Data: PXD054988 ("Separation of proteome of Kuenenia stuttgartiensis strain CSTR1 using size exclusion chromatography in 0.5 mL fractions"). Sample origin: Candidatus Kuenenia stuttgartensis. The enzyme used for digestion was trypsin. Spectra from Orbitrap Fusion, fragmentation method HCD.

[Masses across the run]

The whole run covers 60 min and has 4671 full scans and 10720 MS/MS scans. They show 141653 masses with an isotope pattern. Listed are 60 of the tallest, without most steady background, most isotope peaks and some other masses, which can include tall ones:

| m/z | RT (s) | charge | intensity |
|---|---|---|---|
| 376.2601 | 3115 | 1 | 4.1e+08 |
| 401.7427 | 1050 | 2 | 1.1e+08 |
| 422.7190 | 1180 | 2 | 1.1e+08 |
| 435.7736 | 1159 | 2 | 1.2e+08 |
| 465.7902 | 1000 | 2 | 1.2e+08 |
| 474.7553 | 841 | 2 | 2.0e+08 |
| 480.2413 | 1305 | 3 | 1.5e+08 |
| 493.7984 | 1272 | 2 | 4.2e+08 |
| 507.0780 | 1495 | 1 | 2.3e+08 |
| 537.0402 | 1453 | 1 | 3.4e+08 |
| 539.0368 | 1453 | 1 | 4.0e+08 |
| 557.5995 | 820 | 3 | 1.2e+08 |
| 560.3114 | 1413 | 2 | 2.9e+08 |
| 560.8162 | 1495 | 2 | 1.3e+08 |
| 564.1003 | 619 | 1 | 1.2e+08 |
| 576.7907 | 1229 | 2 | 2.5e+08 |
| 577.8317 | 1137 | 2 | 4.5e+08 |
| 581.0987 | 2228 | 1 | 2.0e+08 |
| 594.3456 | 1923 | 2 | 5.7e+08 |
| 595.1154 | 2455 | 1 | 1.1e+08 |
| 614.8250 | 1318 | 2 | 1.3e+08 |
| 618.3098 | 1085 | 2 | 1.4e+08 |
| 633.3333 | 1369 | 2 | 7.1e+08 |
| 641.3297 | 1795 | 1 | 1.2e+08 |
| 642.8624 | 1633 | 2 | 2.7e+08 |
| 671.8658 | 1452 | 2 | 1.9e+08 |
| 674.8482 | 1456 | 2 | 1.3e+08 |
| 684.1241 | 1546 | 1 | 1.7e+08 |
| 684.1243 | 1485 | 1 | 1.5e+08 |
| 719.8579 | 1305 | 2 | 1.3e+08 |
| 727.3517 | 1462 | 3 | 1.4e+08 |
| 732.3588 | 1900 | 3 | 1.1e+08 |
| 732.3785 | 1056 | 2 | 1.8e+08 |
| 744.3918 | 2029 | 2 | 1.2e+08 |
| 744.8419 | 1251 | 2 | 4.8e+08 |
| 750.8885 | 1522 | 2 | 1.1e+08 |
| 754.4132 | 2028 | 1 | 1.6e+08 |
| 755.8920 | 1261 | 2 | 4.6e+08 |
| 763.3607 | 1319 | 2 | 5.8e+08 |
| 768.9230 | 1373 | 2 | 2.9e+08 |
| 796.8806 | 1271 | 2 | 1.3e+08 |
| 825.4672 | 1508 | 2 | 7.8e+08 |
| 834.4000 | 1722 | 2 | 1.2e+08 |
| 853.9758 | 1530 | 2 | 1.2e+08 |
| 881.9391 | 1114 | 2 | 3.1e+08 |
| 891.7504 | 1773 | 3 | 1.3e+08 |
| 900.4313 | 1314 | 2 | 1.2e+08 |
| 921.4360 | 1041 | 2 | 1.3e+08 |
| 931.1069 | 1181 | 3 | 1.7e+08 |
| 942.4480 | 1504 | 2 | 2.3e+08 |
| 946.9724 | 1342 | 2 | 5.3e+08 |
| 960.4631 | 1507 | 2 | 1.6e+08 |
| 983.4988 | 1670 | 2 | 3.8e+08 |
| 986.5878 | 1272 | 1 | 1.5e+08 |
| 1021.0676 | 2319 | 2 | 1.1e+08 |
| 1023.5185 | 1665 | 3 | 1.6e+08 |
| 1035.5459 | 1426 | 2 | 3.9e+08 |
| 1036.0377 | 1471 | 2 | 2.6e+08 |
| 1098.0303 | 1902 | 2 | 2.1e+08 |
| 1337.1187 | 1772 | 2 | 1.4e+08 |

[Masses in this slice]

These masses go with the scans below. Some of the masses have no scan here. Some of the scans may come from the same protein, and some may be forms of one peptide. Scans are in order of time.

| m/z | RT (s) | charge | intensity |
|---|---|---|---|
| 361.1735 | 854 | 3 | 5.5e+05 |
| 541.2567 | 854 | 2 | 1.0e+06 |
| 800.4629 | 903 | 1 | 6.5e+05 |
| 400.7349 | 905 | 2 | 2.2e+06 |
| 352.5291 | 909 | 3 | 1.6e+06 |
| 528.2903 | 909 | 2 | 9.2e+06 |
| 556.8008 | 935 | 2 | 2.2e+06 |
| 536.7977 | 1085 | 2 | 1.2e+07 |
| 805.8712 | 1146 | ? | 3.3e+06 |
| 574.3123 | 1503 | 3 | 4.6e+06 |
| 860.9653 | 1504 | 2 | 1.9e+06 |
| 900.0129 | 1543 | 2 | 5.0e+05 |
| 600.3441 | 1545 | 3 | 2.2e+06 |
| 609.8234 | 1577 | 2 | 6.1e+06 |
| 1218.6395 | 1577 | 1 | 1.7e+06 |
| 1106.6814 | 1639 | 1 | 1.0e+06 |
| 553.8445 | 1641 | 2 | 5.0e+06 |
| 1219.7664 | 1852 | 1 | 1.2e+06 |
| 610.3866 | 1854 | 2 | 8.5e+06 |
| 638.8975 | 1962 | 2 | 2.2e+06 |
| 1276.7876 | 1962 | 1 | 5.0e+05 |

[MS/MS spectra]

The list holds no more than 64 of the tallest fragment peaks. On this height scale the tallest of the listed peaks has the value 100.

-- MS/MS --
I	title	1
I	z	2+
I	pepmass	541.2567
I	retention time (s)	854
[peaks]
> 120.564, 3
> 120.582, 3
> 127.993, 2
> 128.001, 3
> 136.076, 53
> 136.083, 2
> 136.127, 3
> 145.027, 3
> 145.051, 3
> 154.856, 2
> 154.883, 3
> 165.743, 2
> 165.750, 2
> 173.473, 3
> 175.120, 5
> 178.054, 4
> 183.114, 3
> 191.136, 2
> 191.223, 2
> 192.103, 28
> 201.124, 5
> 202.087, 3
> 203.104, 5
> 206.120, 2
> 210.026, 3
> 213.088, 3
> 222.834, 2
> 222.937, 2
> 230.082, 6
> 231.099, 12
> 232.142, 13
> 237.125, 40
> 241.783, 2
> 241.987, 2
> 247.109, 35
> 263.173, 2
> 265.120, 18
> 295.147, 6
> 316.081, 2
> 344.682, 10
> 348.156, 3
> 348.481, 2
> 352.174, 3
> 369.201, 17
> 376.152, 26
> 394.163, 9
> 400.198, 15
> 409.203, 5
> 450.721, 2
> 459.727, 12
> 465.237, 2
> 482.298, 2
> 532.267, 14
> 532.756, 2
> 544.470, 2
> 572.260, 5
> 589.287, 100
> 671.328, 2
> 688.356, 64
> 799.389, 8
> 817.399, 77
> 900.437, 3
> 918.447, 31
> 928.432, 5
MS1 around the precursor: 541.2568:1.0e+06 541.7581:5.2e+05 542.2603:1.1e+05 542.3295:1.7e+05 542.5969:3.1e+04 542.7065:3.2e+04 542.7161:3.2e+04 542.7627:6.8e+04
Assignment: YTEVGYHGR
Probability: 0.99
Runners-up: none found
Protein: ATP-dependent protease ATPase subunit HslU (hslU, A0A2C9CHP5, Kuenenia stuttgartiensis)
Explained peaks: 136.076 Imm-Y; 175.120 y1; 203.104 internal-TE-CO; 213.088 internal-TE-H2O; 231.099 internal-TE; 232.142 y2; 237.125 a2; 247.109 b2-H2O; 265.120 b2; 295.147 y5++; 344.682 y6++; 352.174 y3-NH3; 369.201 y3; 376.152 b3-H2O; 394.163 b3; 400.198 y7-H2O++; 409.203 y7++; 450.721 y8-H2O++; 459.727 y8++; 532.267 y4; 572.260 y5-NH3; 589.287 y5; 671.328 y6-NH3; 688.356 y6; 799.389 y7-H2O; 817.399 y7; 900.437 y8-H2O; 918.447 y8

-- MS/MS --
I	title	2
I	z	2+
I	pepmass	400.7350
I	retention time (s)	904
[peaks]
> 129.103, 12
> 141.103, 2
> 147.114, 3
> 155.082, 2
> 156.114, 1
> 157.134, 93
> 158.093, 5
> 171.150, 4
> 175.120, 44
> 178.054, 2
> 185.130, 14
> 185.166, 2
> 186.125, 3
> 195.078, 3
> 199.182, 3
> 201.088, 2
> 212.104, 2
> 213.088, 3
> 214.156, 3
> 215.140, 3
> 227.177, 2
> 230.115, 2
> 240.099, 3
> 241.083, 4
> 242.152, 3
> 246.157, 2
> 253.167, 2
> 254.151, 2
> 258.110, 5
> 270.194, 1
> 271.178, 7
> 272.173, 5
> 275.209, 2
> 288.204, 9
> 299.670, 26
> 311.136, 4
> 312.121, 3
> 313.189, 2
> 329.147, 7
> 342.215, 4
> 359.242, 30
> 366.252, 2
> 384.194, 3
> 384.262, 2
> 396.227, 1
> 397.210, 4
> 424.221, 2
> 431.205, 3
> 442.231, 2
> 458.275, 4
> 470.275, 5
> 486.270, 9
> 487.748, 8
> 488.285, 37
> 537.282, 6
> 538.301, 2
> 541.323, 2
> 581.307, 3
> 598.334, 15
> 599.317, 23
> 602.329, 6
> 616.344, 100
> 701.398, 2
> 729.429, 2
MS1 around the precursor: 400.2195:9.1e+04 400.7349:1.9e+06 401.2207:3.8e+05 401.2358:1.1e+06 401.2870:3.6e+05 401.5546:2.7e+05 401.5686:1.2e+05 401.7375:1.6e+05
Assignment: AIQEAIR
Probability: 0.98
Runners-up: none found
Protein: ATP-dependent protease ATPase subunit HslU (hslU, A0A2C9CHP5, Kuenenia stuttgartiensis)
Explained peaks: 157.134 a2; 158.093 y1-NH3; 175.120 y1; 185.130 b2; 201.088 internal-EA; 214.156 internal-IQ-CO; 230.115 internal-QE-CO; 240.099 internal-QE-H2O; 242.152 internal-IQ; 258.110 internal-QE; 270.194 y2-H2O; 271.178 y2-NH3; 288.204 y2; 299.670 y5-H2O++; 311.136 internal-QEA-H2O; 313.189 b3; 329.147 internal-QEA; 342.215 y3-NH3; 359.242 y3; 424.221 b4-H2O; 442.231 b4; 470.275 y4-H2O; 488.285 y4; 598.334 y5-H2O; 599.317 y5-NH3; 616.344 y5; 729.429 y6

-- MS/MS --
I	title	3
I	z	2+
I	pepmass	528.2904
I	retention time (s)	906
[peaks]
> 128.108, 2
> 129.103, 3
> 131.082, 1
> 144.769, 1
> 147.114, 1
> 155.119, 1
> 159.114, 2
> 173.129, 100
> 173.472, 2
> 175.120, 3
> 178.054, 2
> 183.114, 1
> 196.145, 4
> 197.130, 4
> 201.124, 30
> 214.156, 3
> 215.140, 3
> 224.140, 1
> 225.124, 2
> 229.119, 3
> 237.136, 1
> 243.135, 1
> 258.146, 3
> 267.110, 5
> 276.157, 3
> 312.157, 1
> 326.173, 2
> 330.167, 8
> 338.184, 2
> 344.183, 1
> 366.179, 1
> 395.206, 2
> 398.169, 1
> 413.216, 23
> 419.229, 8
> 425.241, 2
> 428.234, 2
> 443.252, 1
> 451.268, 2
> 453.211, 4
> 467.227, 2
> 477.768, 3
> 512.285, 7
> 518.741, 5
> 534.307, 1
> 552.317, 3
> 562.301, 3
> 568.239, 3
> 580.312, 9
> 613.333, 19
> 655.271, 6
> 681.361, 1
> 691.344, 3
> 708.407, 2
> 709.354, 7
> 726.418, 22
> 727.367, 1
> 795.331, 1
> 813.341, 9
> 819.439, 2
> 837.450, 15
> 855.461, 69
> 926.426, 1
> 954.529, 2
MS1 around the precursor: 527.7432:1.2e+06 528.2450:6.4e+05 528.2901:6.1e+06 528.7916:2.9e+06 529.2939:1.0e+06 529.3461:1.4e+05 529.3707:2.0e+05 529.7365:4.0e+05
Assignment: TVELTVHEK
Probability: 0.99
Runners-up: none found
Protein: ATP-dependent protease ATPase subunit HslU (hslU, A0A2C9CHP5, Kuenenia stuttgartiensis)
Explained peaks: 129.103 y1-H2O; 147.114 y1; 173.129 a2; 183.114 b2-H2O; 197.130 internal-LT-H2O; 201.124 b2; 215.140 internal-LT; 225.124 internal-EL-H2O; 229.119 internal-VE; 237.136 internal-VH; 243.135 internal-EL; 258.146 y2-H2O; 267.110 internal-HE; 276.157 y2; 312.157 b3-H2O; 326.173 internal-ELT-H2O; 330.167 b3; 338.184 internal-TVH; 344.183 internal-ELT; 366.179 internal-VHE; 395.206 y3-H2O; 413.216 y3; 419.229 y7-H2O++; 425.241 b4-H2O; 428.234 y7++; 443.252 b4; 451.268 internal-LTVH; 467.227 internal-TVHE; 477.768 y8++; 512.285 y4; 613.333 y5; 708.407 y6-H2O; 726.418 y6; 837.450 y7-H2O; 855.461 y7; 954.529 y8

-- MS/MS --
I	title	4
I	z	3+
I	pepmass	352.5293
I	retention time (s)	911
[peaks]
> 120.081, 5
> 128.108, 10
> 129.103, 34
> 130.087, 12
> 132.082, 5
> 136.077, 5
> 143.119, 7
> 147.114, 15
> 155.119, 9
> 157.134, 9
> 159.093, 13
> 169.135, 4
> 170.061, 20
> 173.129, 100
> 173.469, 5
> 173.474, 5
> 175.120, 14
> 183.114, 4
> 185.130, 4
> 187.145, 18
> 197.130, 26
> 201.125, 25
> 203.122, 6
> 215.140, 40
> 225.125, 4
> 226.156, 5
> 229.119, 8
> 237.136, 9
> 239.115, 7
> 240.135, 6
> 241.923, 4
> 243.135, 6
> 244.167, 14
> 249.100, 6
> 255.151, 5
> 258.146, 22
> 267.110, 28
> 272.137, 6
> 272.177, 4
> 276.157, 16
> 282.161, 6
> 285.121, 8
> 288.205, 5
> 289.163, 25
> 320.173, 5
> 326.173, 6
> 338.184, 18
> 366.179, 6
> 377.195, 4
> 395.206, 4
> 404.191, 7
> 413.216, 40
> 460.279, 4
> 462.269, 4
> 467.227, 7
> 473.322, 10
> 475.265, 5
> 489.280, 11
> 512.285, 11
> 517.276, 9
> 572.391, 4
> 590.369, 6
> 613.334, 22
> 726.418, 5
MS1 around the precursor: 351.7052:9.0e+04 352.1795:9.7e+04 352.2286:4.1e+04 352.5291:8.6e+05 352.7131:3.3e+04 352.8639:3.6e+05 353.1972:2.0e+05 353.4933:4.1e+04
Same neutral mass as scan 3, at another charge and at about the same time. The peaks in common include scan 3's b2, y1, y2, y3, y4, y5 and y6.
Assignment: TVELTVHEK
Probability: 0.99
Runners-up: none found
Protein: ATP-dependent protease ATPase subunit HslU (hslU, A0A2C9CHP5, Kuenenia stuttgartiensis)
Explained peaks: 129.103 y1-H2O; 130.087 y1-NH3; 147.114 y1; 173.129 a2; 183.114 b2-H2O; 201.125 b2; 258.146 y2-H2O; 276.157 y2; 320.173 internal-TVH-H2O; 338.184 internal-TVH; 366.179 internal-VHE; 395.206 y3-H2O; 413.216 y3; 467.227 internal-TVHE; 512.285 y4; 613.334 y5; 726.418 y6

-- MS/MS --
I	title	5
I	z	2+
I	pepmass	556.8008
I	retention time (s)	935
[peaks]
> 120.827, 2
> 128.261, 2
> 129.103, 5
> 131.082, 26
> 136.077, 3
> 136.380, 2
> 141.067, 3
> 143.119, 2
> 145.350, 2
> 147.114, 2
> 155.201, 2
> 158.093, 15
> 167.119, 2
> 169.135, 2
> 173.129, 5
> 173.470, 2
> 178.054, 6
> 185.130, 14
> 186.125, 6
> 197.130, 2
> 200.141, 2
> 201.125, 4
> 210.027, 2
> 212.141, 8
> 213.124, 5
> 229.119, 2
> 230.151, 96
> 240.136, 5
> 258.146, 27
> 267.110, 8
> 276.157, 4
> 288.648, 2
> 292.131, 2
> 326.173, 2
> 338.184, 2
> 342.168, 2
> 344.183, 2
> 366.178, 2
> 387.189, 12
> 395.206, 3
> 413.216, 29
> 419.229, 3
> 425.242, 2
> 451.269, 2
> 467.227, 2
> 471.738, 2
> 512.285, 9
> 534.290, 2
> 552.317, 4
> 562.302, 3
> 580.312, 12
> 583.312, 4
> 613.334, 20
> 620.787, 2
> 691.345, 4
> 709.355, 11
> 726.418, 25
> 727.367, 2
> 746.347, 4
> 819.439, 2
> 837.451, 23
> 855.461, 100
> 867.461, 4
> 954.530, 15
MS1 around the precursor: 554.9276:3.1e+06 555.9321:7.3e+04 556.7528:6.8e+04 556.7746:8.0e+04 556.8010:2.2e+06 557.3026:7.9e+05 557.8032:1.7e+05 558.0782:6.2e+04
Compared with scan 3, this peptide measures about 57.02 Da heavier. The peaks in common include that scan's y1, y2, y3, y4, y5, y6, y7 and y8. Moved by the same mass: that scan's b2 to 258.146, b3 to 387.189.
Assignment: (+57.02)-TVELTVHEK
Probability: 0.85
Runners-up: none found
Protein: ATP-dependent protease ATPase subunit HslU (hslU, A0A2C9CHP5, Kuenenia stuttgartiensis)
Explained peaks: 129.103 y1-H2O; 131.082 a1; 147.114 y1; 173.129 internal-TV-CO; 201.125 internal-TV; 229.119 internal-VE; 230.151 a2; 240.136 b2-H2O; 258.146 b2; 267.110 internal-HE; 276.157 y2; 326.173 internal-ELT-H2O; 338.184 internal-TVH; 344.183 internal-ELT; 366.178 internal-VHE; 387.189 b3; 395.206 y3-H2O; 413.216 y3; 419.229 b7++; 451.269 internal-LTVH; 467.227 internal-TVHE; 512.285 y4; 583.312 b5-H2O; 613.334 y5; 726.418 y6; 819.439 b7-H2O; 837.451 b7; 855.461 y7; 954.530 y8

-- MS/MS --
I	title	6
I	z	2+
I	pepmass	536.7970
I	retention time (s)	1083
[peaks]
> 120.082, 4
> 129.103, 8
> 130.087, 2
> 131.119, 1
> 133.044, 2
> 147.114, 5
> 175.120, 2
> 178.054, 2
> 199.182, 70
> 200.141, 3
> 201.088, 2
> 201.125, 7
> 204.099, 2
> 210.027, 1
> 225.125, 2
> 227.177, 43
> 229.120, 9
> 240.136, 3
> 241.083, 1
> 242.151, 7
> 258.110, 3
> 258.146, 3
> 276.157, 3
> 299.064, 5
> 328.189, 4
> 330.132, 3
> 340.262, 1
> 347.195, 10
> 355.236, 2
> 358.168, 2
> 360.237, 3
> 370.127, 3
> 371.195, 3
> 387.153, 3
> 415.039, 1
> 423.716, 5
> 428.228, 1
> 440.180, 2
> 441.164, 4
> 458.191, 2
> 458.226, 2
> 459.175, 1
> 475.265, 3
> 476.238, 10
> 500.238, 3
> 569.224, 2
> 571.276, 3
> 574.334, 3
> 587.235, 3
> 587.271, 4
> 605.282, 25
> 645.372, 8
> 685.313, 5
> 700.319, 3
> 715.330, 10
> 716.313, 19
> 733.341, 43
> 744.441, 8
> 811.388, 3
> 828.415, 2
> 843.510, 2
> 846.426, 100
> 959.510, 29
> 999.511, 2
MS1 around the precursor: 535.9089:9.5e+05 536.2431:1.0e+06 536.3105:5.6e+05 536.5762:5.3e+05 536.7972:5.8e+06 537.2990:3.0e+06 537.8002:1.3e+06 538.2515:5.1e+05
Assignment: ILIQEEAEK
Probability: 0.99
Runners-up: none found
Protein: ATP-dependent protease ATPase subunit HslU (hslU, A0A2C9CHP5, Kuenenia stuttgartiensis)
Explained peaks: 129.103 y1-H2O; 130.087 y1-NH3; 147.114 y1; 199.182 a2; 201.088 internal-EA; 227.177 b2; 242.151 internal-IQ; 258.110 internal-QE; 258.146 y2-H2O; 276.157 y2; 330.132 internal-EEA; 340.262 b3; 347.195 y3; 355.236 internal-LIQ; 358.168 y6-H2O++; 371.195 internal-IQE; 387.153 internal-QEE; 423.716 y7++; 458.191 internal-QEEA; 458.226 y4-H2O; 459.175 internal-EEAE; 476.238 y4; 500.238 internal-IQEE; 587.271 y5-H2O; 605.282 y5; 715.330 y6-H2O; 716.313 y6-NH3; 733.341 y6; 828.415 y7-H2O; 846.426 y7; 959.510 y8

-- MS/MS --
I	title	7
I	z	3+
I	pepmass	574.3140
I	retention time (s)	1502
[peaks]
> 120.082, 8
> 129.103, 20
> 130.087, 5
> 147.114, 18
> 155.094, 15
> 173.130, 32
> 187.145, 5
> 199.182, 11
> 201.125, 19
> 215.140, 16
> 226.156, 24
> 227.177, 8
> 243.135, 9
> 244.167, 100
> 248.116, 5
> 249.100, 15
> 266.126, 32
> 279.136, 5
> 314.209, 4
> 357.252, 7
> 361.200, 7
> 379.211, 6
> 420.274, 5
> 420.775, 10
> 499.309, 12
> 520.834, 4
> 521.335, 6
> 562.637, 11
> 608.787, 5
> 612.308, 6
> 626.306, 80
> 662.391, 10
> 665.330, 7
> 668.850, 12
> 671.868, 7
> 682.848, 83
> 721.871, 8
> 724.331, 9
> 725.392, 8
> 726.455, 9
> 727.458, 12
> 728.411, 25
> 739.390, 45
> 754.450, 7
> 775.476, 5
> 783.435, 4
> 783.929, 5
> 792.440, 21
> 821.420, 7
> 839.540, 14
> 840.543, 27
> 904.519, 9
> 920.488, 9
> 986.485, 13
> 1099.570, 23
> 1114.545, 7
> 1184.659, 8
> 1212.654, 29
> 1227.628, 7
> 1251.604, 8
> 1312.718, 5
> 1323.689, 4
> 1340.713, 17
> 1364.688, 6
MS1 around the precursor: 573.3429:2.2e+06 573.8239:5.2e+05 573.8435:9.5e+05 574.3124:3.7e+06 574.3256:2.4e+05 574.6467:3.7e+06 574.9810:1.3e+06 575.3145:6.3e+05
Assignment: HQLSEELREEILPK
Probability: 0.99
Runners-up: none found
Protein: ATP-dependent protease ATPase subunit HslU (hslU, A0A2C9CHP5, Kuenenia stuttgartiensis)
Explained peaks: 129.103 y1-H2O; 130.087 y1-NH3; 147.114 y1; 173.130 internal-LS-CO; 199.182 internal-IL-CO; 201.125 internal-LS; 215.140 internal-EL-CO; 226.156 y2-H2O; 227.177 internal-IL; 243.135 internal-EL; 244.167 y2; 248.116 b2-H2O; 249.100 b2-NH3; 266.126 b2; 357.252 y3; 361.200 b3-H2O; 379.211 b3; 499.309 y8++; 626.306 b10++; 671.868 y11++; 682.848 b11++; 724.331 b6; 739.390 b12++; 783.435 y13-H2O++; 783.929 y13-NH3++; 792.440 y13++; 1251.604 b10; 1364.688 b11

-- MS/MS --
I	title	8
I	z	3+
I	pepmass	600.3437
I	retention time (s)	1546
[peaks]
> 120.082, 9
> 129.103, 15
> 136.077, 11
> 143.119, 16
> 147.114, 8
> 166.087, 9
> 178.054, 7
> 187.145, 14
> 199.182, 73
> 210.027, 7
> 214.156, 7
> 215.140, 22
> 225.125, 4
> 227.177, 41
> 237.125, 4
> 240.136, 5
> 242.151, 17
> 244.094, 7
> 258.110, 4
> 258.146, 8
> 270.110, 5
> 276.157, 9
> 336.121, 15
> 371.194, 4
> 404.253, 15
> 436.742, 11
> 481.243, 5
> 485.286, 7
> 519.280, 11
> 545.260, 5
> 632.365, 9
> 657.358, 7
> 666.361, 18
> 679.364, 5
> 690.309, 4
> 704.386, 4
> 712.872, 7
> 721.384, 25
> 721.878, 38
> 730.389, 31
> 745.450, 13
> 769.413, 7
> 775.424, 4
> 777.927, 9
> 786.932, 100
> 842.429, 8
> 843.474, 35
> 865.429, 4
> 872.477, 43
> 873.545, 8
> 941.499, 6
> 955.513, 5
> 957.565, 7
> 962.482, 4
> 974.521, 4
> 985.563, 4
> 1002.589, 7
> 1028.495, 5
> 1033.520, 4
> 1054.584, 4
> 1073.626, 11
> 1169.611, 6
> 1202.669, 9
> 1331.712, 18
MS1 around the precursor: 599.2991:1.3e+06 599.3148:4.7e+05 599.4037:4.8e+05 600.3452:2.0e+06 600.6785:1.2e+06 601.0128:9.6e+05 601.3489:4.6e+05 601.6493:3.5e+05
Relative to scan 6, the neutral mass is about 726.43 Da heavier. The peaks in common include that scan's b2, y1 and y2. Shifted by that mass, divided by the ion's charge: that scan's y3 to 1073.626 (y9 here), y4 to 1202.669 (y10 here), y5 to 1331.712 (y11 here), y7++ to 786.932 (y13++ here).
Assignment: ILIQEEAEKLIDKEK
Probability: 0.99
Runners-up: none found
Protein: ATP-dependent protease ATPase subunit HslU (hslU, A0A2C9CHP5, Kuenenia stuttgartiensis)
Explained peaks: 129.103 y1-H2O; 147.114 y1; 199.182 a2; 214.156 internal-IQ-CO; 227.177 b2; 242.151 internal-IQ; 258.110 internal-QE; 258.146 y2-H2O; 276.157 y2; 371.194 internal-IQE; 404.253 y3; 519.280 y4; 632.365 y5; 657.358 y11-H2O++; 666.361 y11++; 721.384 y12-H2O++; 721.878 y12-NH3++; 730.389 y12++; 745.450 y6; 777.927 y13-H2O++; 786.932 y13++; 843.474 y14++; 873.545 y7; 985.563 y8-NH3; 1002.589 y8; 1054.584 b9; 1073.626 y9; 1202.669 y10; 1331.712 y11

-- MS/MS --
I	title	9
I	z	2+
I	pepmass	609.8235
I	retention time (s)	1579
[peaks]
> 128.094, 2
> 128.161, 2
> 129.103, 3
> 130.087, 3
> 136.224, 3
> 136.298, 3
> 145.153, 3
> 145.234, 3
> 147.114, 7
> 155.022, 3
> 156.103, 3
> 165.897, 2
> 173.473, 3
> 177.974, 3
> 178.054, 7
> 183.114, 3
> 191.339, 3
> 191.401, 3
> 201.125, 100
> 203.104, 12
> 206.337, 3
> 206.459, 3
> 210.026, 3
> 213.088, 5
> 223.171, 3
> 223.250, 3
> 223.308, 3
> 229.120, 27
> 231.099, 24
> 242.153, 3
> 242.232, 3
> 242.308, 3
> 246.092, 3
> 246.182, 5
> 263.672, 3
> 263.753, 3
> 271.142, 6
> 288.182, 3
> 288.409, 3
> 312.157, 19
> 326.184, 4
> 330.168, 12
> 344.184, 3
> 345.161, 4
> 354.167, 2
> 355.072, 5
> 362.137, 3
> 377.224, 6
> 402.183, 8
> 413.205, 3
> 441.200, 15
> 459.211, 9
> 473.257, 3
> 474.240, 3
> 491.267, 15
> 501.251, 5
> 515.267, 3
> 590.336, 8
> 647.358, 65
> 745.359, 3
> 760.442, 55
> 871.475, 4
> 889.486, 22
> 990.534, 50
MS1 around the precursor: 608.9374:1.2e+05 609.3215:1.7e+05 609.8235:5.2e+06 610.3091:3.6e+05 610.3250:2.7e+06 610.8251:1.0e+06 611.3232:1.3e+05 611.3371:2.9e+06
Assignment: DITEIGVNMVK
Probability: 0.99
Runners-up: none found
Protein: ATP-dependent protease ATPase subunit HslU (hslU, A0A2C9CHP5, Kuenenia stuttgartiensis)
Explained peaks: 129.103 y1-H2O; 130.087 y1-NH3; 147.114 y1; 201.125 a2; 203.104 internal-TE-CO; 213.088 internal-TE-H2O; 229.120 b2; 231.099 internal-TE; 246.092 internal-NM; 246.182 y2; 271.142 internal-GVN; 312.157 b3-H2O; 330.168 b3; 344.184 internal-ITE; 345.161 internal-VNM; 377.224 y3; 402.183 internal-GVNM; 441.200 b4-H2O; 459.211 b4; 473.257 y4-H2O; 474.240 y4-NH3; 491.267 y4; 590.336 y5; 647.358 y6; 760.442 y7; 871.475 y8-H2O; 889.486 y8; 990.534 y9

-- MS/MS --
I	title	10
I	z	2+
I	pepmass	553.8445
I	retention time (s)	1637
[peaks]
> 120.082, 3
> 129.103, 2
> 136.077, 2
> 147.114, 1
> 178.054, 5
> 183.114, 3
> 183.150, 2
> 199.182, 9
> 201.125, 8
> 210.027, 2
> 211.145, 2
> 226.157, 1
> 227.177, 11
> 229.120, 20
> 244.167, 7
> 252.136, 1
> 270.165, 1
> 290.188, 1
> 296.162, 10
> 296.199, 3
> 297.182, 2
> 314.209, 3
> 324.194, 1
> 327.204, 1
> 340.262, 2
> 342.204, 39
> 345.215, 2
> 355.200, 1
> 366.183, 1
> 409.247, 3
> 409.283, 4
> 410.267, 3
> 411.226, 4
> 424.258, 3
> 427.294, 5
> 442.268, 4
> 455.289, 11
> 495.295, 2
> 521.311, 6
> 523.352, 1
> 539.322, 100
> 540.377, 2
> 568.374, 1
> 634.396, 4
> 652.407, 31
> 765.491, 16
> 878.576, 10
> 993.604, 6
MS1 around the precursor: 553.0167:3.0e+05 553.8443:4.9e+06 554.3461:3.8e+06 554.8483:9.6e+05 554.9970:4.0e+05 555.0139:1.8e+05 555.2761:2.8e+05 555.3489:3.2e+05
Assignment: LDLLLPPTPK
Probability: 0.99
Runners-up: none found
Protein: ATP-dependent protease ATPase subunit HslU (hslU, A0A2C9CHP5, Kuenenia stuttgartiensis)
Explained peaks: 129.103 y1-H2O; 147.114 y1; 183.150 internal-LP-CO; 199.182 internal-LL-CO; 201.125 a2; 211.145 internal-LP; 226.157 y2-H2O; 227.177 internal-LL; 229.120 b2; 244.167 y2; 270.165 y5++; 296.162 internal-PPT; 314.209 a3; 324.194 b3-H2O; 327.204 y3-H2O; 340.262 internal-LLL; 342.204 b3; 345.215 y3; 409.247 internal-LPPT; 424.258 y4-H2O; 427.294 a4; 442.268 y4; 455.289 b4; 521.311 y5-H2O; 539.322 y5; 540.377 a5; 568.374 b5; 634.396 y6-H2O; 652.407 y6; 765.491 y7; 878.576 y8; 993.604 y9

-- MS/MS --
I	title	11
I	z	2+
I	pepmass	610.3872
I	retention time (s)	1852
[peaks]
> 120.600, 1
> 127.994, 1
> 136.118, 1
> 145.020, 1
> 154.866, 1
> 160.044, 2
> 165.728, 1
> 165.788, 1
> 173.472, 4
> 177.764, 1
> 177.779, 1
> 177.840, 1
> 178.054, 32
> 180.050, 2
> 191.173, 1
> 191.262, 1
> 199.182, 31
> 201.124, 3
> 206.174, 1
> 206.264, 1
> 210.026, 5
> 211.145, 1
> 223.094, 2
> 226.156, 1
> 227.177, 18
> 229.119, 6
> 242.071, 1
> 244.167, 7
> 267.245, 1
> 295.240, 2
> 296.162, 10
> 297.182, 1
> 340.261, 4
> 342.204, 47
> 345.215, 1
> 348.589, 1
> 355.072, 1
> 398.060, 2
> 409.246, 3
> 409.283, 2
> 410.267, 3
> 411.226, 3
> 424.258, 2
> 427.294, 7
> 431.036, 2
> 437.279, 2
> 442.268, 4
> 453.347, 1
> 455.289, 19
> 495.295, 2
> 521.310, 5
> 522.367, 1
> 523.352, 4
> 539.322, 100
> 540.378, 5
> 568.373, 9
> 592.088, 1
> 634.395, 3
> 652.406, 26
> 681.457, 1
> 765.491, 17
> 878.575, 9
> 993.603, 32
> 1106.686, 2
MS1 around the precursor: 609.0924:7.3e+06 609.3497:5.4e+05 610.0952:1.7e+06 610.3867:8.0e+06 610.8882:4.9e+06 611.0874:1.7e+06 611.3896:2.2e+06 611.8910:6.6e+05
Relative to scan 10, this peptide measures about 113.09 Da heavier. Shared peaks include that scan's y2, y3, y4, y5, y6, y7, y8 and y9. Shifted by that mass: that scan's b2 to 342.204 (b3 here), b3 to 455.289 (b4 here), b4 to 568.373 (b5 here), b5 to 681.457 (b6 here).
Assignment: LLDLLLPPTPK
Probability: 0.99
Runners-up: none found
Protein: ATP-dependent protease ATPase subunit HslU (hslU, A0A2C9CHP5, Kuenenia stuttgartiensis)
Explained peaks: 199.182 a2; 201.124 internal-LD-CO; 211.145 internal-LP; 226.156 y2-H2O; 227.177 b2; 229.119 internal-LD; 244.167 y2; 296.162 internal-PPT; 340.261 internal-LLL; 342.204 b3; 345.215 y3; 409.246 internal-LPPT; 424.258 y4-H2O; 427.294 a4; 437.279 b4-H2O; 442.268 y4; 455.289 b4; 521.310 y5-H2O; 539.322 y5; 540.378 a5; 568.373 b5; 634.395 y6-H2O; 652.406 y6; 681.457 b6; 765.491 y7; 878.575 y8; 993.603 y9; 1106.686 y10

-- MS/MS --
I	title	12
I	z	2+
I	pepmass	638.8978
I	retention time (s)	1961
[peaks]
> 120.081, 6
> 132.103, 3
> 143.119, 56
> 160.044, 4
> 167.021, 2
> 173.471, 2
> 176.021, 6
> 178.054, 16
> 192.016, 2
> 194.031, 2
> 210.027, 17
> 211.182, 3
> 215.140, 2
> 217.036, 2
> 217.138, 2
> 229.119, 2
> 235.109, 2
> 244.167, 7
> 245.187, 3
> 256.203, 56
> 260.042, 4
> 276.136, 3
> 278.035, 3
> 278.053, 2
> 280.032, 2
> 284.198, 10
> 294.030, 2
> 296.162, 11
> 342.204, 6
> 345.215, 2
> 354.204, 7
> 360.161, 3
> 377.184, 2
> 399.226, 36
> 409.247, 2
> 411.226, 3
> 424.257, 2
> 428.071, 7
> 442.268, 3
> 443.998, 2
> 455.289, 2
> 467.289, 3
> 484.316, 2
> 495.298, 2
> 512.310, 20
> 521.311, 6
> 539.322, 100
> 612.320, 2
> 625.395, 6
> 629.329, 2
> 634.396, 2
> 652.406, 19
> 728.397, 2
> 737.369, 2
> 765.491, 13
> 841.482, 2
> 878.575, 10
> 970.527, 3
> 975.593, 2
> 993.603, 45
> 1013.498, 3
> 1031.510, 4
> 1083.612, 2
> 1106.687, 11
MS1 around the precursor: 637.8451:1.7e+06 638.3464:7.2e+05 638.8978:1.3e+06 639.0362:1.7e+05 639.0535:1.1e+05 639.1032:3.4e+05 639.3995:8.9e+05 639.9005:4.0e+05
Compared with scan 11, this peptide measures about 57.02 Da heavier. Shared peaks include that scan's y3, y4, y5, y6, y7, y8, y9 and y10. Shifted by that mass: scan 11's b2 to 284.198, b3 to 399.226, b4 to 512.310, b5 to 625.395.
Assignment: (+57.02)-LLDLLLPPTPK
Probability: 0.90
Runners-up: none found
Protein: ATP-dependent protease ATPase subunit HslU (hslU, A0A2C9CHP5, Kuenenia stuttgartiensis)
Explained peaks: 143.119 a1; 229.119 internal-LD; 244.167 y2; 256.203 a2; 284.198 b2; 296.162 internal-PPT; 342.204 internal-LDL; 345.215 y3; 399.226 b3; 409.247 internal-LPPT; 424.257 y4-H2O; 442.268 y4; 455.289 internal-LDLL; 484.316 a4; 512.310 b4; 521.311 y5-H2O; 539.322 y5; 625.395 b5; 634.396 y6-H2O; 652.406 y6; 765.491 y7; 878.575 y8; 975.593 y9-H2O; 993.603 y9; 1106.687 y10

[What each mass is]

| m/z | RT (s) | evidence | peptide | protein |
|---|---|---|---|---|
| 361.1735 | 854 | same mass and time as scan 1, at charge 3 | YTEVGYHGR | hslU |
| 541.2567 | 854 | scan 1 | YTEVGYHGR | hslU |
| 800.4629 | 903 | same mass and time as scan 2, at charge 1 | AIQEAIR | hslU |
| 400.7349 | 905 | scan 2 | AIQEAIR | hslU |
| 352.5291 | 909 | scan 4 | TVELTVHEK | hslU |
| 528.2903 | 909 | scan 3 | TVELTVHEK | hslU |
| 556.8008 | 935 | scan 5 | (+57.02)-TVELTVHEK | hslU |
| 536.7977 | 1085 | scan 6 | ILIQEEAEK | hslU |
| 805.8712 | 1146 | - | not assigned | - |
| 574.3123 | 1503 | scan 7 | HQLSEELREEILPK | hslU |
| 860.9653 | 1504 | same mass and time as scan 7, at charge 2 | HQLSEELREEILPK | hslU |
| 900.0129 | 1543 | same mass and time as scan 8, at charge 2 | ILIQEEAEKLIDKEK | hslU |
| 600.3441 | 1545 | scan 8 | ILIQEEAEKLIDKEK | hslU |
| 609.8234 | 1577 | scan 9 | DITEIGVNMVK | hslU |
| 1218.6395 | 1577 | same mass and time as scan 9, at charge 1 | DITEIGVNMVK | hslU |
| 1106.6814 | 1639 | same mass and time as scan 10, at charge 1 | LDLLLPPTPK | hslU |
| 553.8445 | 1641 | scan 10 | LDLLLPPTPK | hslU |
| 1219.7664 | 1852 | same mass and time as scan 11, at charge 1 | LLDLLLPPTPK | hslU |
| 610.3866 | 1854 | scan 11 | LLDLLLPPTPK | hslU |
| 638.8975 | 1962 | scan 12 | (+57.02)-LLDLLLPPTPK | hslU |
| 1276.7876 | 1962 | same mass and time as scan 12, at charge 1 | (+57.02)-LLDLLLPPTPK | hslU |

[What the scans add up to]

- Scans 1, 2, 3, 4, 5, 6, 7, 8, 9, 10, 11 and 12: 9 peptides of ATP-dependent protease ATPase subunit HslU (hslU, A0A2C9CHP5, Kuenenia stuttgartiensis). These scans cover residues 38-51, 86-94, 102-112, 131-141, 178-186 and 229-250 of its 449 residues.